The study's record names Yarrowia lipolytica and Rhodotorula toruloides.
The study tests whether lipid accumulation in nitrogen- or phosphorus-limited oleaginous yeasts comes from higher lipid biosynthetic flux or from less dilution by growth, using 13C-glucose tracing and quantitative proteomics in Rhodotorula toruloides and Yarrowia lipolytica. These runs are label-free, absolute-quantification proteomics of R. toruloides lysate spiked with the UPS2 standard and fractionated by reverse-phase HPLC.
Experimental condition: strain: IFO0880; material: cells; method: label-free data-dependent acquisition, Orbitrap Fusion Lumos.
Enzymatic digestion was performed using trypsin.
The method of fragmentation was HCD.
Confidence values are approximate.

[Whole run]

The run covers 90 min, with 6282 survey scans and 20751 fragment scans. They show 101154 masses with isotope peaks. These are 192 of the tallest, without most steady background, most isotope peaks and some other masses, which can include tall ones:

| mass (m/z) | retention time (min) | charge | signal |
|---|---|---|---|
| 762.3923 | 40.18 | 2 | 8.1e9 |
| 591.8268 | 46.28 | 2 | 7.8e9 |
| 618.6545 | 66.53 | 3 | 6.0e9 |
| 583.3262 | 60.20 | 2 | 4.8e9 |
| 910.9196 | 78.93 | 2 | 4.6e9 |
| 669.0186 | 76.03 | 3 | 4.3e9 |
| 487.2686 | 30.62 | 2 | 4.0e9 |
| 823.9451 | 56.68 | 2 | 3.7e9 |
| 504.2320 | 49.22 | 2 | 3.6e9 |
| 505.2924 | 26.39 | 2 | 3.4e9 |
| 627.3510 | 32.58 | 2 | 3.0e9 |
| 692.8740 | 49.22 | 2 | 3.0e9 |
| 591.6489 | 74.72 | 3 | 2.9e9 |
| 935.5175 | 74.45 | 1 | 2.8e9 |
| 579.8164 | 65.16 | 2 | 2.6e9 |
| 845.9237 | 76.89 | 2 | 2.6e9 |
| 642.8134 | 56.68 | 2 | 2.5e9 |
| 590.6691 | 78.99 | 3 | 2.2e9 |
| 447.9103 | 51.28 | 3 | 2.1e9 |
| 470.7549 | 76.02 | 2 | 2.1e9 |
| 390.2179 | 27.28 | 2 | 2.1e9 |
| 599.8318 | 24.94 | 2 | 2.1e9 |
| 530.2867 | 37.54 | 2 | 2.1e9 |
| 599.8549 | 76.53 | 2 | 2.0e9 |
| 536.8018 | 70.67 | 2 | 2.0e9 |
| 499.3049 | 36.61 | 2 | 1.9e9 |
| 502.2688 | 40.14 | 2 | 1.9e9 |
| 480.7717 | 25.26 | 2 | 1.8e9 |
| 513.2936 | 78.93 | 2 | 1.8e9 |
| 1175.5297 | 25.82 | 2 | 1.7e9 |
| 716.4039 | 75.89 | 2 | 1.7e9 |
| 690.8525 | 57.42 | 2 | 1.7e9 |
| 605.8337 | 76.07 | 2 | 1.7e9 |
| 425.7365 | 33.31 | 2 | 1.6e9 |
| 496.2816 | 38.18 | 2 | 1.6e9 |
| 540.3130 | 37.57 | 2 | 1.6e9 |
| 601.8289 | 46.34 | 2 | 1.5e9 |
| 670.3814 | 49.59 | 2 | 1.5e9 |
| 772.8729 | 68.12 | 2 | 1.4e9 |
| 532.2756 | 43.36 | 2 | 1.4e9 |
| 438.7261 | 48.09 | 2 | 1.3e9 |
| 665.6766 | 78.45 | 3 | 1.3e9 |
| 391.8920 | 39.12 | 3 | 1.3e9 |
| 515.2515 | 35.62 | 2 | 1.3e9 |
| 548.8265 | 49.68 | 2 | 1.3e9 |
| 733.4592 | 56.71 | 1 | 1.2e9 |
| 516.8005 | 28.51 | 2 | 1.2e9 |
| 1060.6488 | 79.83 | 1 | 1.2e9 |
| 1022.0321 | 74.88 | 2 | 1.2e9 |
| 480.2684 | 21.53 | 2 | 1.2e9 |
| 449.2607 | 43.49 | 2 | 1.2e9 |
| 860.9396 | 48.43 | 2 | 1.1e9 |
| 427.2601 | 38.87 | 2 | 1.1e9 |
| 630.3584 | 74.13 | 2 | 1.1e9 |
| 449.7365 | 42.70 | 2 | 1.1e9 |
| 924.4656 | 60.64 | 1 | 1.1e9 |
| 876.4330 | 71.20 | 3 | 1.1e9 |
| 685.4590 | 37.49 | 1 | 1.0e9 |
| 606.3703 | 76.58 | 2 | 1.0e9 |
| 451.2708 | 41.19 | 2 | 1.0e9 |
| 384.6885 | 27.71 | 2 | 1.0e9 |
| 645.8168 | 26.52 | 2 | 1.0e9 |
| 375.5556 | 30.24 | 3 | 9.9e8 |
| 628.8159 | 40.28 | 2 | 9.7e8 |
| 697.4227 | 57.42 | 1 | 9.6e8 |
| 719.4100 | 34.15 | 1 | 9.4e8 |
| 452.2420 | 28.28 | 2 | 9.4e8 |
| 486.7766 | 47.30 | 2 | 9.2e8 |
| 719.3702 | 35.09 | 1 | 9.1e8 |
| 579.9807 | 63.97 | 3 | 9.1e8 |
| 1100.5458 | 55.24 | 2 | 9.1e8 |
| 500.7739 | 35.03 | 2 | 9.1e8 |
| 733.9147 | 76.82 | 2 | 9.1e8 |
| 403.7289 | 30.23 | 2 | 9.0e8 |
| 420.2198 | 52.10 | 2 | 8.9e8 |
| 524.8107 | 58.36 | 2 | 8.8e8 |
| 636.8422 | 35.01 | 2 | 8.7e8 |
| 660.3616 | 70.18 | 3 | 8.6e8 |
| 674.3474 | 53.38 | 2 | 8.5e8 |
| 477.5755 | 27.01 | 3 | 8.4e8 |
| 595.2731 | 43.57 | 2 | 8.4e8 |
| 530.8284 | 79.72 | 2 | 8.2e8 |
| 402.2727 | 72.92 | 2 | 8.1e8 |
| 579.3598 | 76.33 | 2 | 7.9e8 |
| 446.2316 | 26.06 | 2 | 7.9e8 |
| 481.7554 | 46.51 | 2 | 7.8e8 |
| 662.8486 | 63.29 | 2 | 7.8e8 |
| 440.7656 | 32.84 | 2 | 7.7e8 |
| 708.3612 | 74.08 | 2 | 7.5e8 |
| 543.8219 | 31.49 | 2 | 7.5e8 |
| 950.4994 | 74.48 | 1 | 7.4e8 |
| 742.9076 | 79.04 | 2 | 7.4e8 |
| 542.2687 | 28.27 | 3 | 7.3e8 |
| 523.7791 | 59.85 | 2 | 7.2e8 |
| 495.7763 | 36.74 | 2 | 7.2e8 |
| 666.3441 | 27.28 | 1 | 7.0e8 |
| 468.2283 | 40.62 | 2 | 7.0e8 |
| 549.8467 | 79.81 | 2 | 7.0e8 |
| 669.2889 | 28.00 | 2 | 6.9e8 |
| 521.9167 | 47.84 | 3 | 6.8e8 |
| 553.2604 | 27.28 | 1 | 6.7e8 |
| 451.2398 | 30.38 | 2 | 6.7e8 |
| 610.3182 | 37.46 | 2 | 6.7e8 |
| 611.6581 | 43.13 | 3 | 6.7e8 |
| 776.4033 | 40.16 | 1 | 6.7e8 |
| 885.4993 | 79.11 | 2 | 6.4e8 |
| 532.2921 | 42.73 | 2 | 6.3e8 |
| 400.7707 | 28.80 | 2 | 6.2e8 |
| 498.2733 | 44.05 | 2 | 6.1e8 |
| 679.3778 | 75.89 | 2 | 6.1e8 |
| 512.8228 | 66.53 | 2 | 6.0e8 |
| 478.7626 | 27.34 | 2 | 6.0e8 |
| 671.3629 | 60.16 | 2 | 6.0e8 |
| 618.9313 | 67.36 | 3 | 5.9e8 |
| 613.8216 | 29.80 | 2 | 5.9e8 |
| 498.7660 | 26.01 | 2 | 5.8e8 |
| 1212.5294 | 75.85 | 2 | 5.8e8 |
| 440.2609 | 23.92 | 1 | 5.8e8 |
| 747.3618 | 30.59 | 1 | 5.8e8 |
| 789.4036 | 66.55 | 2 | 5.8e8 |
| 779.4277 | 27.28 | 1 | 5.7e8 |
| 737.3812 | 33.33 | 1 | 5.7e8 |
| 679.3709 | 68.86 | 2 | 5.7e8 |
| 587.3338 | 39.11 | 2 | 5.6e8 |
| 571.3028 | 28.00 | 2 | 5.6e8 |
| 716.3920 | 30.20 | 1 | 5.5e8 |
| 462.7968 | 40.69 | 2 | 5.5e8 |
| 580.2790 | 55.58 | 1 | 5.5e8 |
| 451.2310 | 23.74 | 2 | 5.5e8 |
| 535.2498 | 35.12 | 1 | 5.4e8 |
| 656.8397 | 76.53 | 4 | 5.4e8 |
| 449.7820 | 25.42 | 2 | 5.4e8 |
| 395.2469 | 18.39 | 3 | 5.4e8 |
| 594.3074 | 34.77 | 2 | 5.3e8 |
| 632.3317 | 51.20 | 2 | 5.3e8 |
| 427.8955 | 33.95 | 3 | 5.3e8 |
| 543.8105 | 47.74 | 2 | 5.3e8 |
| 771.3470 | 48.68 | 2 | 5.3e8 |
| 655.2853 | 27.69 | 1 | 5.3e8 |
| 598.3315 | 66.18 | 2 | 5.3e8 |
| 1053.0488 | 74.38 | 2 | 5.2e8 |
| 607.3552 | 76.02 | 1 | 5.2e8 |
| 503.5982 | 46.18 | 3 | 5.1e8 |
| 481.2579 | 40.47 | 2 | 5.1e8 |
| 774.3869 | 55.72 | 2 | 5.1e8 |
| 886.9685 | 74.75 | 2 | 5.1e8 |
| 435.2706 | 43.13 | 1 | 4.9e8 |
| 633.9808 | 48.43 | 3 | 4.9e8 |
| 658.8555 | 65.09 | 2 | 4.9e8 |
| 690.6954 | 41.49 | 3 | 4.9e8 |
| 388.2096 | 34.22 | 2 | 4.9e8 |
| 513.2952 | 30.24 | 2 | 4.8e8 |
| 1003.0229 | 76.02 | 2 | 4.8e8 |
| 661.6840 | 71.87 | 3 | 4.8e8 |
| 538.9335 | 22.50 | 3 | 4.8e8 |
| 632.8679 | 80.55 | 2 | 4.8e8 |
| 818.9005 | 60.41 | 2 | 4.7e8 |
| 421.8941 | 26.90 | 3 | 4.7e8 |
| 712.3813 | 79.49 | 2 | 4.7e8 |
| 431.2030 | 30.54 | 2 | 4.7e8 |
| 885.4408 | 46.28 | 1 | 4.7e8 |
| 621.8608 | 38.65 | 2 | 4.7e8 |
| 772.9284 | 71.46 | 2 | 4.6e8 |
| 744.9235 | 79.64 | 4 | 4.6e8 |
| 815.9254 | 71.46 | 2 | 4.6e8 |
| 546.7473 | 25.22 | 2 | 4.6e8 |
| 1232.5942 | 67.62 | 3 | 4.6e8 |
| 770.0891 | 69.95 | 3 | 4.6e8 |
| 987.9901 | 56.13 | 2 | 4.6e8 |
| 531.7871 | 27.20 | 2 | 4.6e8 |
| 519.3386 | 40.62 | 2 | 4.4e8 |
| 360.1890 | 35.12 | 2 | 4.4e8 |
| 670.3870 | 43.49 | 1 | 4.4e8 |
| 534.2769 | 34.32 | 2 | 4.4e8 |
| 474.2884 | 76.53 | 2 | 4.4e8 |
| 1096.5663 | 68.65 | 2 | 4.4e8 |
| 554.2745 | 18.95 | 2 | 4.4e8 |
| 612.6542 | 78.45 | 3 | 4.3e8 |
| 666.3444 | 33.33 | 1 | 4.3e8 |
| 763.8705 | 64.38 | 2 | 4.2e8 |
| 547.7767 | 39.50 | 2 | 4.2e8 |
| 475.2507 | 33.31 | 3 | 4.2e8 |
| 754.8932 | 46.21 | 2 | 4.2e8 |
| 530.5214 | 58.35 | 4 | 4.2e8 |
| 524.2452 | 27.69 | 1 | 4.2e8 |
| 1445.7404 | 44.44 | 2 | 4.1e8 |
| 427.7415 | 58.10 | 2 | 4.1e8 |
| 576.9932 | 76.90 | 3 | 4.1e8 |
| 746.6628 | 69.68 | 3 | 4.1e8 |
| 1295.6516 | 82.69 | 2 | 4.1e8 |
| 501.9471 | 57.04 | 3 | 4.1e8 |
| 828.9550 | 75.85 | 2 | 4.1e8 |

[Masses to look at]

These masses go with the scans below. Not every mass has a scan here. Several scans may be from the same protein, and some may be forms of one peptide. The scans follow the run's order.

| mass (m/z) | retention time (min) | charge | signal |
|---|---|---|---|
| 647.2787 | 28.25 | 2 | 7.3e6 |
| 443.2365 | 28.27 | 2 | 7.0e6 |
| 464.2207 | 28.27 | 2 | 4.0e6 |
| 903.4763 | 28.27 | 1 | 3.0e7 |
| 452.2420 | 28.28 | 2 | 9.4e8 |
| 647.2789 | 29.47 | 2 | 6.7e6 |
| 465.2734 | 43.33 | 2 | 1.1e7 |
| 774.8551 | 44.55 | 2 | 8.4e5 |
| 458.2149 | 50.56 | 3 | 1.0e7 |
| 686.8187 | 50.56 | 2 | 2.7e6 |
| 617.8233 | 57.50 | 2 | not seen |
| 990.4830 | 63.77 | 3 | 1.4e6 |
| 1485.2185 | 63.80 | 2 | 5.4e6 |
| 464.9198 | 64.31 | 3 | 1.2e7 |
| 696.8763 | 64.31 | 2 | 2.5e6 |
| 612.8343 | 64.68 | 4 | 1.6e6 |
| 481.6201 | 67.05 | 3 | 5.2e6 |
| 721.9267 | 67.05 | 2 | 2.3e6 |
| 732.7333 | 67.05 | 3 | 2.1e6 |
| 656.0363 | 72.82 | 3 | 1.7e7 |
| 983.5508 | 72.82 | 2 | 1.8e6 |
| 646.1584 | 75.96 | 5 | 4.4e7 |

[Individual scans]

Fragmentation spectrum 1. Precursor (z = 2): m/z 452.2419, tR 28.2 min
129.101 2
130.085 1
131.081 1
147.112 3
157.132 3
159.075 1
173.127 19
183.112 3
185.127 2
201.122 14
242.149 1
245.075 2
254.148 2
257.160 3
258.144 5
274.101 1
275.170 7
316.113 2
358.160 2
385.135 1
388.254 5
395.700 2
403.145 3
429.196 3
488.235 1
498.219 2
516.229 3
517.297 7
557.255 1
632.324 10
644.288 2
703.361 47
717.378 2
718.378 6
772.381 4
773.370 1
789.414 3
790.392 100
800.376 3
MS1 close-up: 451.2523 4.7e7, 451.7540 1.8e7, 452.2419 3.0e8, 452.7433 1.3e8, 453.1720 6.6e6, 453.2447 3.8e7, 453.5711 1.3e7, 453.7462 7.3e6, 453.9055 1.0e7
Shortlist:
#1 ISADELQK [near certain]
Protein: 5-methyltetrahydropteroyltriglutamate--homocysteine S-methyltransferase (AAT19DRAFT_9825, A0A2T0A131)
Annotation: y7 790.39, y6 703.36, a2 173.13, b2 201.12, y5 632.32, y2 275.17, y4 517.30, y2-NH3 258.14, y3 388.25, y7-H2O 772.38, y2-H2O 257.16, int. SADE 403.15, b5 516.23, b2-H2O 183.11, y1 147.11, int. ADEL 429.20, int. ADE 316.11, b3-H2O 254.15, y1-H2O 129.10, int. DE 245.08, b5-H2O 498.22, int. DEL 358.16, y7++ 395.70, y7-NH3 773.37, int. SAD 274.10, int. LQ 242.15, a5 488.24, int. SA-CO 131.08, int. SA 159.08, y1-NH3 130.09

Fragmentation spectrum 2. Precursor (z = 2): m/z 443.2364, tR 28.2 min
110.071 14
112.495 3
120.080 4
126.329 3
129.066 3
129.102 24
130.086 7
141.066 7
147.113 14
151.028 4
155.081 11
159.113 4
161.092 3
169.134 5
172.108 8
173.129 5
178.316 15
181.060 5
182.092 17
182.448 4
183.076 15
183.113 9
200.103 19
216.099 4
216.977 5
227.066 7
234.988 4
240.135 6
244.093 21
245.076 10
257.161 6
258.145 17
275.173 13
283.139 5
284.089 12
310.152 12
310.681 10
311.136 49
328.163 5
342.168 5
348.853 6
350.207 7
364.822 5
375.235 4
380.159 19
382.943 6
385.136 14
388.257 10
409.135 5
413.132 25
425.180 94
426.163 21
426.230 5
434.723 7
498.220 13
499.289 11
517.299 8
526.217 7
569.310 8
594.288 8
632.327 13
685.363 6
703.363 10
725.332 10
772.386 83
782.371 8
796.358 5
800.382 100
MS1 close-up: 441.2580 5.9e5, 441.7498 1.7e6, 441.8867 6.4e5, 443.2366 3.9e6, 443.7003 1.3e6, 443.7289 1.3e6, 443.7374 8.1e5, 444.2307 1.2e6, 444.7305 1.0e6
Relative to scan 1, this peptide measures about 18.01 Da lighter. Recurring here: scan 1's y1, y2, y3, y4, y5 and y6. Moved by the same mass: that scan's b2 to 183.11, b5 to 498.22, y7 to 772.39.
Shortlist:
#1 IS[-18.0106]ADELQK [very likely]
Protein: 5-methyltetrahydropteroyltriglutamate--homocysteine S-methyltransferase (AAT19DRAFT_9825, A0A2T0A131)
Annotation: y7 772.39, y1-H2O 129.10, y2-NH3 258.15, y1 147.11, int. S[-18.0106]ADE 385.14, y2 275.17, b5 498.22, y5 632.33, y4-H2O 499.29, y6 703.36, y3 388.26, b2 183.11, y4 517.30, y1-NH3 130.09, p-NH3++ 434.72, y2-H2O 257.16

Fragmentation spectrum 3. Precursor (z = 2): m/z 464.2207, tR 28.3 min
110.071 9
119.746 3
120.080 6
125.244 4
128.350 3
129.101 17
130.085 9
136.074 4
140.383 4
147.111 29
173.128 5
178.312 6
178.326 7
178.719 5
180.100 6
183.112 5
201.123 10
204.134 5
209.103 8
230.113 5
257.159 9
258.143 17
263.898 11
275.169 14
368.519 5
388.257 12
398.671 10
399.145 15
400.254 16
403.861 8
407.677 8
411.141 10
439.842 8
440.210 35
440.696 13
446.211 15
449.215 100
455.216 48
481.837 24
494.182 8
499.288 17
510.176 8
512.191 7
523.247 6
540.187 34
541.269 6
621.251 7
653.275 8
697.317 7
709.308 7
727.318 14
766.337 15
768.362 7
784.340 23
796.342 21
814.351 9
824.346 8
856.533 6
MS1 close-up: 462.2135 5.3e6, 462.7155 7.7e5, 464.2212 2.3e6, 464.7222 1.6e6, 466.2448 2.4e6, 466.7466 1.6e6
Relative to scan 1, this peptide measures about 23.96 Da heavier. Shared peaks include that scan's b2, y1, y2 and y3. Moved by the same mass, divided by the ion's charge: scan 1's b5 to 540.19, y6 to 727.32, y7 to 814.35, y7++ to 407.68.
Shortlist:
#1 ISADELQK plus an aluminium ion in place of three protons (+23.958 Da), site not determined [very likely]
Protein: 5-methyltetrahydropteroyltriglutamate--homocysteine S-methyltransferase (AAT19DRAFT_9825, A0A2T0A131)
Annotation: p-H2O++ 455.22, b5 540.19, y1 147.11, y7-H2O 796.34, y4-H2O 499.29, y1-H2O 129.10, y2-NH3 258.14, y2 275.17, y6 727.32, y3 388.26, y7-H2O++ 398.67, b4 411.14, b2 201.12, y2-H2O 257.16, y1-NH3 130.09, y7 814.35, b6 653.28, int. D[+23.9581]ELQ 510.18, y7++ 407.68, a5 512.19, y6-H2O 709.31, a2 173.13, b2-H2O 183.11

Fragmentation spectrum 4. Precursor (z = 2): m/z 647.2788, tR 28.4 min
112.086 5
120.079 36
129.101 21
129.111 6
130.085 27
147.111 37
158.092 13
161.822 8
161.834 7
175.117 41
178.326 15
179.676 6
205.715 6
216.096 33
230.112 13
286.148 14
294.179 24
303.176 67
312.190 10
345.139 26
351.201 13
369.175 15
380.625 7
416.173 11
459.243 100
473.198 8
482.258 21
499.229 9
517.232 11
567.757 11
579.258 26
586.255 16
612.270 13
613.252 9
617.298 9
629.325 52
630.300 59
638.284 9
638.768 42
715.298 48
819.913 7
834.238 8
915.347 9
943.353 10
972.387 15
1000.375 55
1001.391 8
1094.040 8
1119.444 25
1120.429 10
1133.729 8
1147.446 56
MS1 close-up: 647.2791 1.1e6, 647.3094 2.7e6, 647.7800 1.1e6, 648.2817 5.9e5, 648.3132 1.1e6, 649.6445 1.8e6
Shortlist:
#1 RGENEEC[+125.0477]GFK [near certain]
Protein: Protein phosphatase 2C-domain containing protein (AAT19DRAFT_11667, A0A2S9ZW90)
Annotation: b9 1147.45, b8 1000.38, b6 715.30, p-NH3++ 638.77, y1 147.11, Imm-F 120.08, y1-NH3 130.09, y4 579.26, y9-H2O 1119.44, y2 294.18, y1-H2O 129.10, b5 586.26, y3 351.20, y9-NH3 1120.43, b7 943.35, Imm-R-NH3 112.09

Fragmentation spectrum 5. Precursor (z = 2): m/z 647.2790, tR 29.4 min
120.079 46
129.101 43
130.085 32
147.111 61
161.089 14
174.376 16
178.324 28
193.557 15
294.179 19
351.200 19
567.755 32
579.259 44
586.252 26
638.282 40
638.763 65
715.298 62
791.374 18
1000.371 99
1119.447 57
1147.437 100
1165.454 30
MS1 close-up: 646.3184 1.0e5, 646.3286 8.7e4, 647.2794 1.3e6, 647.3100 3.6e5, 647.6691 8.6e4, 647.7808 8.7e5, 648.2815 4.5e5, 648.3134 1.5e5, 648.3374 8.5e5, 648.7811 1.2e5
The same precursor as scan 4. The peaks in common include scan 4's b5, b6, b8, b9, y1, y2, y3 and y4.
Shortlist:
#1 RGENEEC[+125.0477]GFK [near certain]
Protein: Protein phosphatase 2C-domain containing protein (AAT19DRAFT_11667, A0A2S9ZW90)
Annotation: b9 1147.44, b8 1000.37, p-NH3++ 638.76, b6 715.30, y1 147.11, y9-H2O 1119.45, Imm-F 120.08, y4 579.26, y1-H2O 129.10, y1-NH3 130.09, b5 586.25, y2 294.18, y3 351.20

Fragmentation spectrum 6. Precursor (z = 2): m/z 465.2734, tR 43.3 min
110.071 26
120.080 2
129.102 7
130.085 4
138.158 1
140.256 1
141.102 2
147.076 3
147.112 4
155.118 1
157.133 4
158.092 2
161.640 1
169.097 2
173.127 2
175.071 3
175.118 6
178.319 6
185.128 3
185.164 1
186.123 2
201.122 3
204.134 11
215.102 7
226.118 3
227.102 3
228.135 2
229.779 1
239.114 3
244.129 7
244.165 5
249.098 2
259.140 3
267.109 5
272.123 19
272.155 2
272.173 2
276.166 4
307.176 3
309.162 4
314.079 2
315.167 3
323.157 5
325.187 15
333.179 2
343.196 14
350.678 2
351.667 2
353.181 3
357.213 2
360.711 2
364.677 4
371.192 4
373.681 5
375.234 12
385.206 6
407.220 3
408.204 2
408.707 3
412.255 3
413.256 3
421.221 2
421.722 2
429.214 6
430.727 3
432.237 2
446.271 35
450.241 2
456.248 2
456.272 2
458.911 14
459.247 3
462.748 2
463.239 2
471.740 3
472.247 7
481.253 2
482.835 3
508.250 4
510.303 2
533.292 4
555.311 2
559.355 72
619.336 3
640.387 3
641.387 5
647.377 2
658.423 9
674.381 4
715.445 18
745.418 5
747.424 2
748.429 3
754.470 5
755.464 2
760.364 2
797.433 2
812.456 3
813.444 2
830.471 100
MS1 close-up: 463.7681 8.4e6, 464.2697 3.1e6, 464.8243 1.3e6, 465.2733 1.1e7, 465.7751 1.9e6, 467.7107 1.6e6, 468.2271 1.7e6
Shortlist:
#1 VN[+0.9840]GVLAVTR [near certain]
Protein: Protein phosphatase 2C-domain containing protein (AAT19DRAFT_11667, A0A2S9ZW90)
Annotation: y8 830.47, y5 559.36, y4 446.27, b3 272.12, y7 715.45, a4 343.20, y3 375.23, y6 658.42, b2 215.10, a3 244.13, y1 175.12, int. N[+0.9840]GVL 385.21, y2 276.17, int. LA-CO 157.13, b4 371.19, b4-H2O 353.18, y8-H2O 812.46, int. LA 185.13, int. VT 201.12, y2-NH3 259.14, y8-NH3 813.44, y1-NH3 158.09, p-H2O++ 456.27, b6 555.31, int. VT-CO 173.13

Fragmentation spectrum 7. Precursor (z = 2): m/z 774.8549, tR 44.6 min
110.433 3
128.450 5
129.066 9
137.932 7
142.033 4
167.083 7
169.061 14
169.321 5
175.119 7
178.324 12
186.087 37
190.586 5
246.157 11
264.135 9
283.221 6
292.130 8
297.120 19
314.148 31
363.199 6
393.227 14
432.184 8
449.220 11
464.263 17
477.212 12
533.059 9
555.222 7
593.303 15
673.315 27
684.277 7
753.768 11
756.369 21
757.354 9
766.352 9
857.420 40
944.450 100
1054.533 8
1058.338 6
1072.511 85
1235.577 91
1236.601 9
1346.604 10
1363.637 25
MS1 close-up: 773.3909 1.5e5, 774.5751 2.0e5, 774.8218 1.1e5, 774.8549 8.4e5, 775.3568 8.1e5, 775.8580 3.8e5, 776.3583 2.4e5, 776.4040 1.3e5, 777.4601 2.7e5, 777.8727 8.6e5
Shortlist:
#1 GQQYQSTYEAFAR [near certain]
Protein: 5-methyltetrahydropteroyltriglutamate--homocysteine S-methyltransferase (AAT19DRAFT_9825, A0A2T0A131)
Annotation: y8 944.45, y10 1235.58, y9 1072.51, y7 857.42, b2 186.09, b3 314.15, y11-H2O++ 673.32, y11 1363.64, y6 756.37, b3-NH3 297.12, y4 464.26, y5 593.30, b2-NH3 169.06, y3 393.23, b4 477.21, y2 246.16, y11-NH3 1346.60, int. QY-CO 264.14, p-NH3++ 766.35, int. QY 292.13, y1 175.12

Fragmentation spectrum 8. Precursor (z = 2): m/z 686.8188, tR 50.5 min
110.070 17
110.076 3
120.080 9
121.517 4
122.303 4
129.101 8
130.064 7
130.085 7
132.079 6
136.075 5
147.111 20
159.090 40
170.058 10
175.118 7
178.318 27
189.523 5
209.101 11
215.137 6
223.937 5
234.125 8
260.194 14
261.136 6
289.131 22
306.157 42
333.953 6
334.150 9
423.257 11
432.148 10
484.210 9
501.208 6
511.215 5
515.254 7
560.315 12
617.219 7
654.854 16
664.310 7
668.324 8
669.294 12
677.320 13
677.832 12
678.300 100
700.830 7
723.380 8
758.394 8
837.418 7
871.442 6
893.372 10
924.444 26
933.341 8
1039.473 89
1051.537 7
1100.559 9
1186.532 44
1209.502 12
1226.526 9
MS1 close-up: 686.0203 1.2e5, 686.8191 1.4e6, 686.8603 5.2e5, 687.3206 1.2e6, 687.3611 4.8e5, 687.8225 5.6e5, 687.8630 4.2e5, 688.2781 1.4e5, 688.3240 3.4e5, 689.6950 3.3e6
Shortlist:
#1 WFDSNYHYIK [near certain]
Protein: 5-methyltetrahydropteroyltriglutamate--homocysteine S-methyltransferase (AAT19DRAFT_9825, A0A2T0A131)
Annotation: p-NH3++ 678.30, y8 1039.47, y9 1186.53, a2 306.16, Imm-W 159.09, y7 924.44, y1 147.11, Imm-H 110.07, y2 260.19, b9-NH3 1209.50, y4 560.32, y3 423.26, b2 334.15, b9 1226.53, Imm-F 120.08, y1-H2O 129.10, b7-NH3 933.34, y5 723.38, y1-NH3 130.09, y6 837.42, Imm-Y 136.08

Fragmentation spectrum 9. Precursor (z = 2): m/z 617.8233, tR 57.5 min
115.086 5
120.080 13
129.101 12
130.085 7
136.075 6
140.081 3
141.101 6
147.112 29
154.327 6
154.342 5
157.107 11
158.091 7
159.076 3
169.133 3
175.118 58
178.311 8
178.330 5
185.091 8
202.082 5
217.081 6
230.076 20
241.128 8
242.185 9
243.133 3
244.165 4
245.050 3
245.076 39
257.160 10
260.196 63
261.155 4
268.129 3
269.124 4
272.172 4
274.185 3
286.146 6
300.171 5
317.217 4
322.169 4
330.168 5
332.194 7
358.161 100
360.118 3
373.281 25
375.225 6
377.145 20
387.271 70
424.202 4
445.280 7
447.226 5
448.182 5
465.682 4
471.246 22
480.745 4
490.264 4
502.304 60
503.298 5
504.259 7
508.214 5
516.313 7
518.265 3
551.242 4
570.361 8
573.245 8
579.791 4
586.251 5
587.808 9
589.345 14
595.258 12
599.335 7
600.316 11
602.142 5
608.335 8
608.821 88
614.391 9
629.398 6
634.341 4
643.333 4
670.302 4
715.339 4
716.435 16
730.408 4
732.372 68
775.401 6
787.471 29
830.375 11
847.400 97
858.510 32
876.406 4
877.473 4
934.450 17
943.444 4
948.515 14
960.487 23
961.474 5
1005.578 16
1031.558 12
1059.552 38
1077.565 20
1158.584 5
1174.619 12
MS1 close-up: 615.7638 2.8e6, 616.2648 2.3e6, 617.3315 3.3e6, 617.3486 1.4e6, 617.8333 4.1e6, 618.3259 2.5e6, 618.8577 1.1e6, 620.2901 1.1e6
Shortlist:
#1 NDFAASLAIANK [near certain]
Protein: 5-methyltetrahydropteroyltriglutamate--homocysteine S-methyltransferase (AAT19DRAFT_9825, A0A2T0A131)
Annotation: p-H2O++ 608.82, y9 858.51, y8 787.47, y1 147.11, b3 377.15, b2 230.08, y10 1005.58, y7 716.44, Imm-F 120.08, y1-H2O 129.10, y4 445.28, y1-NH3 130.09, y3 332.19, y5 516.31, y6 629.40, y10++ 503.30, b4 448.18, a2 202.08, y2 261.16, b3-NH3 360.12

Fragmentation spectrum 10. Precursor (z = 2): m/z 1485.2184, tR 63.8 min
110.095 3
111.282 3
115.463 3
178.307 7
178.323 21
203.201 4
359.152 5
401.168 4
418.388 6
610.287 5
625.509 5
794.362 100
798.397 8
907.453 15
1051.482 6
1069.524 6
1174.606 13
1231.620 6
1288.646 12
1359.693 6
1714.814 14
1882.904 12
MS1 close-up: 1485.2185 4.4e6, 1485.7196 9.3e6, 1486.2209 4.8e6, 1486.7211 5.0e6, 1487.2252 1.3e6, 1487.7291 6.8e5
Shortlist:
#1 IDVDAVNATTSPAPEEAGGPGLIPSSSSSSR [very likely]
Protein: Protein phosphatase 2C-domain containing protein (AAT19DRAFT_11667, A0A2S9ZW90)
Annotation: y8 794.36, y9 907.45, y18 1714.81, y12 1174.61, y20 1882.90, y14 1288.65, b8 798.40, y13 1231.62, y15 1359.69, b11-H2O 1069.52, y6 610.29, int. PSSS 359.15, int. DVDA 401.17

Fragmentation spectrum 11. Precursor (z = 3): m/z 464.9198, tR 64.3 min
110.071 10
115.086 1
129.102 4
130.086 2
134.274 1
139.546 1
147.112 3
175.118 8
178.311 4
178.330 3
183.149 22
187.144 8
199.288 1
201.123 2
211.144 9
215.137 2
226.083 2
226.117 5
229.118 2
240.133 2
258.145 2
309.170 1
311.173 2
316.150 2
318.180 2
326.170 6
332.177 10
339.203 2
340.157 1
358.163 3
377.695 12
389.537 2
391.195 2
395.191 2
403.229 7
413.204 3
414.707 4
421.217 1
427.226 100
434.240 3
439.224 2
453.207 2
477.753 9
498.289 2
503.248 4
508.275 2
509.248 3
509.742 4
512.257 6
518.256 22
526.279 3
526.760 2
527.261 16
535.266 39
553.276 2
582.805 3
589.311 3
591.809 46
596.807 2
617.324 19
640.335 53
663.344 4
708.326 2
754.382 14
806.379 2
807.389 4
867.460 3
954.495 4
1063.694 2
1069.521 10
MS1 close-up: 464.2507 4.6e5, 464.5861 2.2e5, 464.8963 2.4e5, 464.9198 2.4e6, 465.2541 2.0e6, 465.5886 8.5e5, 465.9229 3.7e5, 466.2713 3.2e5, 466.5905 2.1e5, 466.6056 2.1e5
Shortlist:
#1 LPIDSLHVDLDR [near certain]
Protein: 5-methyltetrahydropteroyltriglutamate--homocysteine S-methyltransferase (AAT19DRAFT_9825, A0A2T0A131)
Annotation: y11+++ 427.23, y11++ 640.34, y10++ 591.81, y9++ 535.27, y4 518.26, a2 183.15, y5 617.32, y6 754.38, y6++ 377.70, Imm-H 110.07, y9 1069.52, y8++ 477.75, b2 211.14, y1 175.12, y3 403.23, int. PID 326.17, y8 954.50, int. PIDSLH 663.34, int. PIDS 413.20, y7++ 434.24, y7 867.46, y10-H2O++ 582.81, int. IDS 316.15, int. DSLH 453.21, int. SL 201.12, b5-H2O 508.28, int. ID 229.12

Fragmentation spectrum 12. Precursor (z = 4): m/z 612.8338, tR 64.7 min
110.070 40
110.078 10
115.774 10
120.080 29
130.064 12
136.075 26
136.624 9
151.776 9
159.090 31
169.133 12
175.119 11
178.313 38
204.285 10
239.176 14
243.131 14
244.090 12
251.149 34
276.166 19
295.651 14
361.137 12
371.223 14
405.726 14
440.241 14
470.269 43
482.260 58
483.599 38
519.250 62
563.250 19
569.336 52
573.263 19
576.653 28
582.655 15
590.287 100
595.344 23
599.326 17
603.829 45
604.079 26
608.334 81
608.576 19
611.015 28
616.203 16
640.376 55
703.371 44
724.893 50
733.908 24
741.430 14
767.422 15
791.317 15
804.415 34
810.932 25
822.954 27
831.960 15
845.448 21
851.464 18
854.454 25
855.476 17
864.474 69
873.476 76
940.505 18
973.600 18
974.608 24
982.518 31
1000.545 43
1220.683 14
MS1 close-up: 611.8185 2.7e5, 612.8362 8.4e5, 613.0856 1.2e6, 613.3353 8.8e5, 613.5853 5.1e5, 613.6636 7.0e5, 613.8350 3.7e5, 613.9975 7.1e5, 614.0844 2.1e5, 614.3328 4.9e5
Shortlist:
#1 DRVVVATSSSLLHT[-18.0106]PVTLANETR [toss-up]
#2 DRVVVATSSS[-18.0106]LLHTPVTLANETR [long shot]
The peaks do not settle the modification site.
Protein: 5-methyltetrahydropteroyltriglutamate--homocysteine S-methyltransferase (AAT19DRAFT_9825, A0A2T0A131), if the peptide is right
Annotation (best match): y5 590.29, p-H2O++++ 608.33, b17++ 873.48, b17-H2O++ 864.47, y4 519.25, b6 640.38, b5 569.34, b14++ 724.89, y6 703.37, b4 470.27, y9 1000.55, Imm-H 110.07, b14+++ 483.60, int. LH 251.15, y7 804.42, y9-H2O 982.52, b16++ 822.95, y16++ 854.45, y15++ 810.93, y16-H2O++ 845.45, y2 276.17, y5-NH3 573.26, p-NH3++++ 608.58, y18++ 940.51, b17+++ 582.66, y14++ 767.42, b8-H2O++ 405.73, y5++ 295.65, b7 741.43, int. NE 244.09, y1 175.12

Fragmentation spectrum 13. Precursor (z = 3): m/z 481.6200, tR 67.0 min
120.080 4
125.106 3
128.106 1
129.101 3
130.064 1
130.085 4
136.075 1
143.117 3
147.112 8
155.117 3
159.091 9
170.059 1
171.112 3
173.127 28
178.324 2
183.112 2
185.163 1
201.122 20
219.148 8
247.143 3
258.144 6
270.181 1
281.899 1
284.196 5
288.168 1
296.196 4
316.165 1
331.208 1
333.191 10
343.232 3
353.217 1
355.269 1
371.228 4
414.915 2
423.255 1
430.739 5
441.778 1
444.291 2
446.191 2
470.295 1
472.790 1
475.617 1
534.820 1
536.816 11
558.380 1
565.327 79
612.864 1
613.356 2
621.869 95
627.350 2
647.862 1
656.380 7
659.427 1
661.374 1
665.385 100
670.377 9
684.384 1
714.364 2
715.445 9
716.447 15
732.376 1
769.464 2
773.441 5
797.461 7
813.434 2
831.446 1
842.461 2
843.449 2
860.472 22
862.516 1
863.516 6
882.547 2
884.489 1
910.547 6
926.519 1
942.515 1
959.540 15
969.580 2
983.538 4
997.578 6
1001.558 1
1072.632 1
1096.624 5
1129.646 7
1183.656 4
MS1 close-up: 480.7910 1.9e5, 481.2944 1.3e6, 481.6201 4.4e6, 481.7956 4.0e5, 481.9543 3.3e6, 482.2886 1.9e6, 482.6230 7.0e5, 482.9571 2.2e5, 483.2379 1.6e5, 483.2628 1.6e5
Shortlist:
#1 LSLGLVSGRNIWK [near certain]
Protein: 5-methyltetrahydropteroyltriglutamate--homocysteine S-methyltransferase (AAT19DRAFT_9825, A0A2T0A131)
Annotation: y12++ 665.39, y11++ 621.87, y10++ 565.33, a2 173.13, y7 860.47, b2 201.12, y8 959.54, y9++ 536.82, y2 333.19, Imm-W 159.09, y1 147.11, y10 1129.65, y12-H2O++ 656.38, b10 997.58, int. SLG 258.14, y7++ 430.74, y6 773.44, int. LGL 284.20, b3-H2O 296.20, b4 371.23, y1-NH3 130.09, y1-H2O 129.10, int. LG-CO 143.12, a4 343.23, int. LG 171.11, y11+++ 414.92, b2-H2O 183.11, y7-NH3 843.45, y7-H2O 842.46, y11-NH3++ 613.36, a10 969.58, b4-H2O 353.22, p-H2O+++ 475.62, y2-NH3 316.17, y8-NH3 942.52, y9 1072.63, y11-H2O++ 612.86, int. GLV 270.18
Another precursor seems to contribute: VFGTLLGVR, charge 2, m/z 481.29; its peaks: b2 247.14, y3 331.21, y4 444.29, y7 715.45, y8 862.52

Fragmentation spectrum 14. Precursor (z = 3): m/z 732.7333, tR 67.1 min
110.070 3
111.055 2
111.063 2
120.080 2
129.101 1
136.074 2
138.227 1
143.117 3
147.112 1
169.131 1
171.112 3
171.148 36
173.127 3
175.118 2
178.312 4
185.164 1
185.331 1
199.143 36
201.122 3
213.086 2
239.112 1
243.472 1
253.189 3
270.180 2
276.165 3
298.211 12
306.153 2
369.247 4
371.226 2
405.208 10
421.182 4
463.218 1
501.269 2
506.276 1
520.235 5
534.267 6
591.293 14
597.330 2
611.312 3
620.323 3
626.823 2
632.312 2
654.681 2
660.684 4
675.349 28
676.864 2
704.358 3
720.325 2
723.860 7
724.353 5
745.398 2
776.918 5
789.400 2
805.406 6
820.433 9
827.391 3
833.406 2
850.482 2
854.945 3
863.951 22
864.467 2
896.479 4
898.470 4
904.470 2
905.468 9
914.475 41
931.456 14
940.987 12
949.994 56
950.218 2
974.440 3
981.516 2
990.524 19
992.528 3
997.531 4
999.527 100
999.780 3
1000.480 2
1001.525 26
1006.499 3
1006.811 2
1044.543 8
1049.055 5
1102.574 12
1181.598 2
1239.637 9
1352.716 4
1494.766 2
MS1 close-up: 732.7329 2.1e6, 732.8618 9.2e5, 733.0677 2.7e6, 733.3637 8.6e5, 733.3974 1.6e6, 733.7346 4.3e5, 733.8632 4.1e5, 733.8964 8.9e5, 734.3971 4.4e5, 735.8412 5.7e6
Shortlist:
#1 VVVATSSSLLHTPVTLAN[+0.9840]ETR [near certain]
Protein: 5-methyltetrahydropteroyltriglutamate--homocysteine S-methyltransferase (AAT19DRAFT_9825, A0A2T0A131)
Annotation: y19++ 999.53, y18++ 949.99, y17++ 914.48, a2 171.15, b2 199.14, y9 1001.53, y16++ 863.95, y19-H2O++ 990.52, y18-H2O++ 940.99, b3 298.21, y10 1102.57, y3 405.21, y17-H2O++ 905.47, y11 1239.64, y15++ 820.43, y7 805.41, y4 520.24, y14++ 776.92, y20++ 1049.06, y12 1352.72, b4 369.25, y2 276.17, y11-H2O++ 611.31, Imm-H 110.07, int. SL 201.12, int. VA 171.11, int. SL-CO 173.13, y6 704.36, y16-H2O++ 854.95, int. VA-CO 143.12, y11++ 620.32, y9++ 501.27, int. VVA 270.18, y1 175.12, int. VVAT 371.23, y8 904.47, y12++ 676.86, int. HT 239.11

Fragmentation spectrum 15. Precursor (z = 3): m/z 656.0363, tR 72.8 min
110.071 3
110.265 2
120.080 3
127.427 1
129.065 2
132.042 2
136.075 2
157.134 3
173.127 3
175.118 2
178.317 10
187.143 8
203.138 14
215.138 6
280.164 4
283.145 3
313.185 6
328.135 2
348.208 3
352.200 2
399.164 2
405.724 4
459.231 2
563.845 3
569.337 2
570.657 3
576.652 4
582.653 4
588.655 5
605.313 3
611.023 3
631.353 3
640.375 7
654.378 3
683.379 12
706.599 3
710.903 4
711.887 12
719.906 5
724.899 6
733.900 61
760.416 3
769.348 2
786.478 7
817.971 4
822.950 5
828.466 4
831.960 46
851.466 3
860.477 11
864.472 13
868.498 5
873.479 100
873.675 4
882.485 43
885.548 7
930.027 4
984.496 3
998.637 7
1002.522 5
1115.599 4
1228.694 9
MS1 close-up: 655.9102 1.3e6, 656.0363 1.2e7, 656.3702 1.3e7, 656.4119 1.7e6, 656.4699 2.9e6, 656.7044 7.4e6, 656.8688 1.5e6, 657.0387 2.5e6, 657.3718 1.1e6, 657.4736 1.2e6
Shortlist:
#1 DRVVVATSSSLLHTPVTLA [near certain]
Protein: 5-methyltetrahydropteroyltriglutamate--homocysteine S-methyltransferase (AAT19DRAFT_9825, A0A2T0A131)
Annotation: b17-H2O++ 873.48, b14++ 733.90, b16++ 831.96, b17++ 882.49, y2 203.14, b13++ 683.38, b12 1228.69, int. TL-CO 187.14, b6 640.38, int. TL 215.14, b14-H2O++ 724.90, b16-H2O++ 822.95, b10 1002.52, b11 1115.60, b8-H2O++ 405.72, b18-H2O++ 930.03, b8 828.47, Imm-H 110.07, b10-H2O 984.50, int. LHT 352.20, b5 569.34

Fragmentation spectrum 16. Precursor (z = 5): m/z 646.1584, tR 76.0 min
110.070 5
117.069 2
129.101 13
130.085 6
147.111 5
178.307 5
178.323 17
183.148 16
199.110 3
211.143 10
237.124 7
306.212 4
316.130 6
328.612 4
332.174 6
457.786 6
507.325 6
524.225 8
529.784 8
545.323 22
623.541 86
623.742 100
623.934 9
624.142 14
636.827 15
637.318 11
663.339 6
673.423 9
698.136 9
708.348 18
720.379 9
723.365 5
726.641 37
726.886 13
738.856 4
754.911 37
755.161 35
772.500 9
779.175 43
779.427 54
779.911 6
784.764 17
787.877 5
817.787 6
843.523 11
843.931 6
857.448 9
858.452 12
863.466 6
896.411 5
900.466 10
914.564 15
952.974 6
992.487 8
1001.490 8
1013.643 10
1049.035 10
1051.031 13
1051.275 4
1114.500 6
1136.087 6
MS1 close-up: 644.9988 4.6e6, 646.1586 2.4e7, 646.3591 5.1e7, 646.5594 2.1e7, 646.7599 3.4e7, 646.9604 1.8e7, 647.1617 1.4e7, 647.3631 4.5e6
Shortlist:
#1 LPIDSLHVDLDRAPEQLDSVVAAVKPTSLK [very likely]
Protein: 5-methyltetrahydropteroyltriglutamate--homocysteine S-methyltransferase (AAT19DRAFT_9825, A0A2T0A131)
Annotation: y29^5 isotope 623.74, y29^5 623.54, y5 545.32, y22+++ 784.76, a2 183.15, y9 914.56, y1-H2O 129.10, y8 843.52, b16++ 900.47, b2 211.14, y10 1013.64, b19-H2O++ 1049.04, y6 673.42, y7 772.50, y24+++ 863.47, y9++ 457.79, y23+++ 817.79, y10++ 507.33, y1-NH3 130.09, y1 147.11, Imm-H 110.07, b3-H2O 306.21

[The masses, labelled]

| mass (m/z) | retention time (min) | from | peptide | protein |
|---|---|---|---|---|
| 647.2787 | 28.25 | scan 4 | RGENEEC[+125.0477]GFK | Protein phosphatase 2C-domain containing protein (A0A2S9ZW90) |
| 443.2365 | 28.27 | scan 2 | IS[-18.0106]ADELQK | 5-methyltetrahydropteroyltriglutamate--homocysteine S-methyltransferase (A0A2T0A131) |
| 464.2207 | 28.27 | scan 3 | ISADELQK + an aluminium ion in place of three protons (+23.958 Da) (site open) | 5-methyltetrahydropteroyltriglutamate--homocysteine S-methyltransferase (A0A2T0A131) |
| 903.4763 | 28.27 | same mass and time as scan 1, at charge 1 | ISADELQK | 5-methyltetrahydropteroyltriglutamate--homocysteine S-methyltransferase (A0A2T0A131) |
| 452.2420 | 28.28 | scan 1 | ISADELQK | 5-methyltetrahydropteroyltriglutamate--homocysteine S-methyltransferase (A0A2T0A131) |
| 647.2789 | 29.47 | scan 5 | RGENEEC[+125.0477]GFK | Protein phosphatase 2C-domain containing protein (A0A2S9ZW90) |
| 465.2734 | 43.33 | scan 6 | VN[+0.9840]GVLAVTR | Protein phosphatase 2C-domain containing protein (A0A2S9ZW90) |
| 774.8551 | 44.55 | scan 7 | GQQYQSTYEAFAR | 5-methyltetrahydropteroyltriglutamate--homocysteine S-methyltransferase (A0A2T0A131) |
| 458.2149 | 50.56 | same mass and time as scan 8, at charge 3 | WFDSNYHYIK | 5-methyltetrahydropteroyltriglutamate--homocysteine S-methyltransferase (A0A2T0A131) |
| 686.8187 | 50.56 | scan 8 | WFDSNYHYIK | 5-methyltetrahydropteroyltriglutamate--homocysteine S-methyltransferase (A0A2T0A131) |
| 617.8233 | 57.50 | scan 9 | NDFAASLAIANK | 5-methyltetrahydropteroyltriglutamate--homocysteine S-methyltransferase (A0A2T0A131) |
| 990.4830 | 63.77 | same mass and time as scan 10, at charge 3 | IDVDAVNATTSPAPEEAGGPGLIPSSSSSSR | Protein phosphatase 2C-domain containing protein (A0A2S9ZW90) |
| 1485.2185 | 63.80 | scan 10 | IDVDAVNATTSPAPEEAGGPGLIPSSSSSSR | Protein phosphatase 2C-domain containing protein (A0A2S9ZW90) |
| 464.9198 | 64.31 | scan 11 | LPIDSLHVDLDR | 5-methyltetrahydropteroyltriglutamate--homocysteine S-methyltransferase (A0A2T0A131) |
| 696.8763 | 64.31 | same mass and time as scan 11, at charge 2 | LPIDSLHVDLDR | 5-methyltetrahydropteroyltriglutamate--homocysteine S-methyltransferase (A0A2T0A131) |
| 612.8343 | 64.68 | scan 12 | DRVVVATSSSLLHT[-18.0106]PVTLANETR (uncertain) | 5-methyltetrahydropteroyltriglutamate--homocysteine S-methyltransferase (A0A2T0A131), if the peptide is right |
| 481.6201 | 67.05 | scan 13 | LSLGLVSGRNIWK | 5-methyltetrahydropteroyltriglutamate--homocysteine S-methyltransferase (A0A2T0A131) |
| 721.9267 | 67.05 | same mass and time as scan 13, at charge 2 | LSLGLVSGRNIWK | 5-methyltetrahydropteroyltriglutamate--homocysteine S-methyltransferase (A0A2T0A131) |
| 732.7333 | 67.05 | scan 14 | VVVATSSSLLHTPVTLAN[+0.9840]ETR | 5-methyltetrahydropteroyltriglutamate--homocysteine S-methyltransferase (A0A2T0A131) |
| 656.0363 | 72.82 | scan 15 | DRVVVATSSSLLHTPVTLA | 5-methyltetrahydropteroyltriglutamate--homocysteine S-methyltransferase (A0A2T0A131) |
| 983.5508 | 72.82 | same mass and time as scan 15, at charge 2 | DRVVVATSSSLLHTPVTLA | 5-methyltetrahydropteroyltriglutamate--homocysteine S-methyltransferase (A0A2T0A131) |
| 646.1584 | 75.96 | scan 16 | LPIDSLHVDLDRAPEQLDSVVAAVKPTSLK | 5-methyltetrahydropteroyltriglutamate--homocysteine S-methyltransferase (A0A2T0A131) |

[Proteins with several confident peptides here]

- Scans 1, 2, 3, 7, 8, 9, 11, 13, 14, 15 and 16: 9 peptides of 5-methyltetrahydropteroyltriglutamate--homocysteine S-methyltransferase (AAT19DRAFT_9825, A0A2T0A131). These scans cover residues 30-37, 116-125, 225-237, 263-317 and 325-347 of its 767 residues. Scan 12 may belong here too.
- Scans 4, 5, 6 and 10: 3 peptides of Protein phosphatase 2C-domain containing protein (AAT19DRAFT_11667, A0A2S9ZW90). These scans cover residues 54-84, 120-129 and 430-438 of its 543 residues.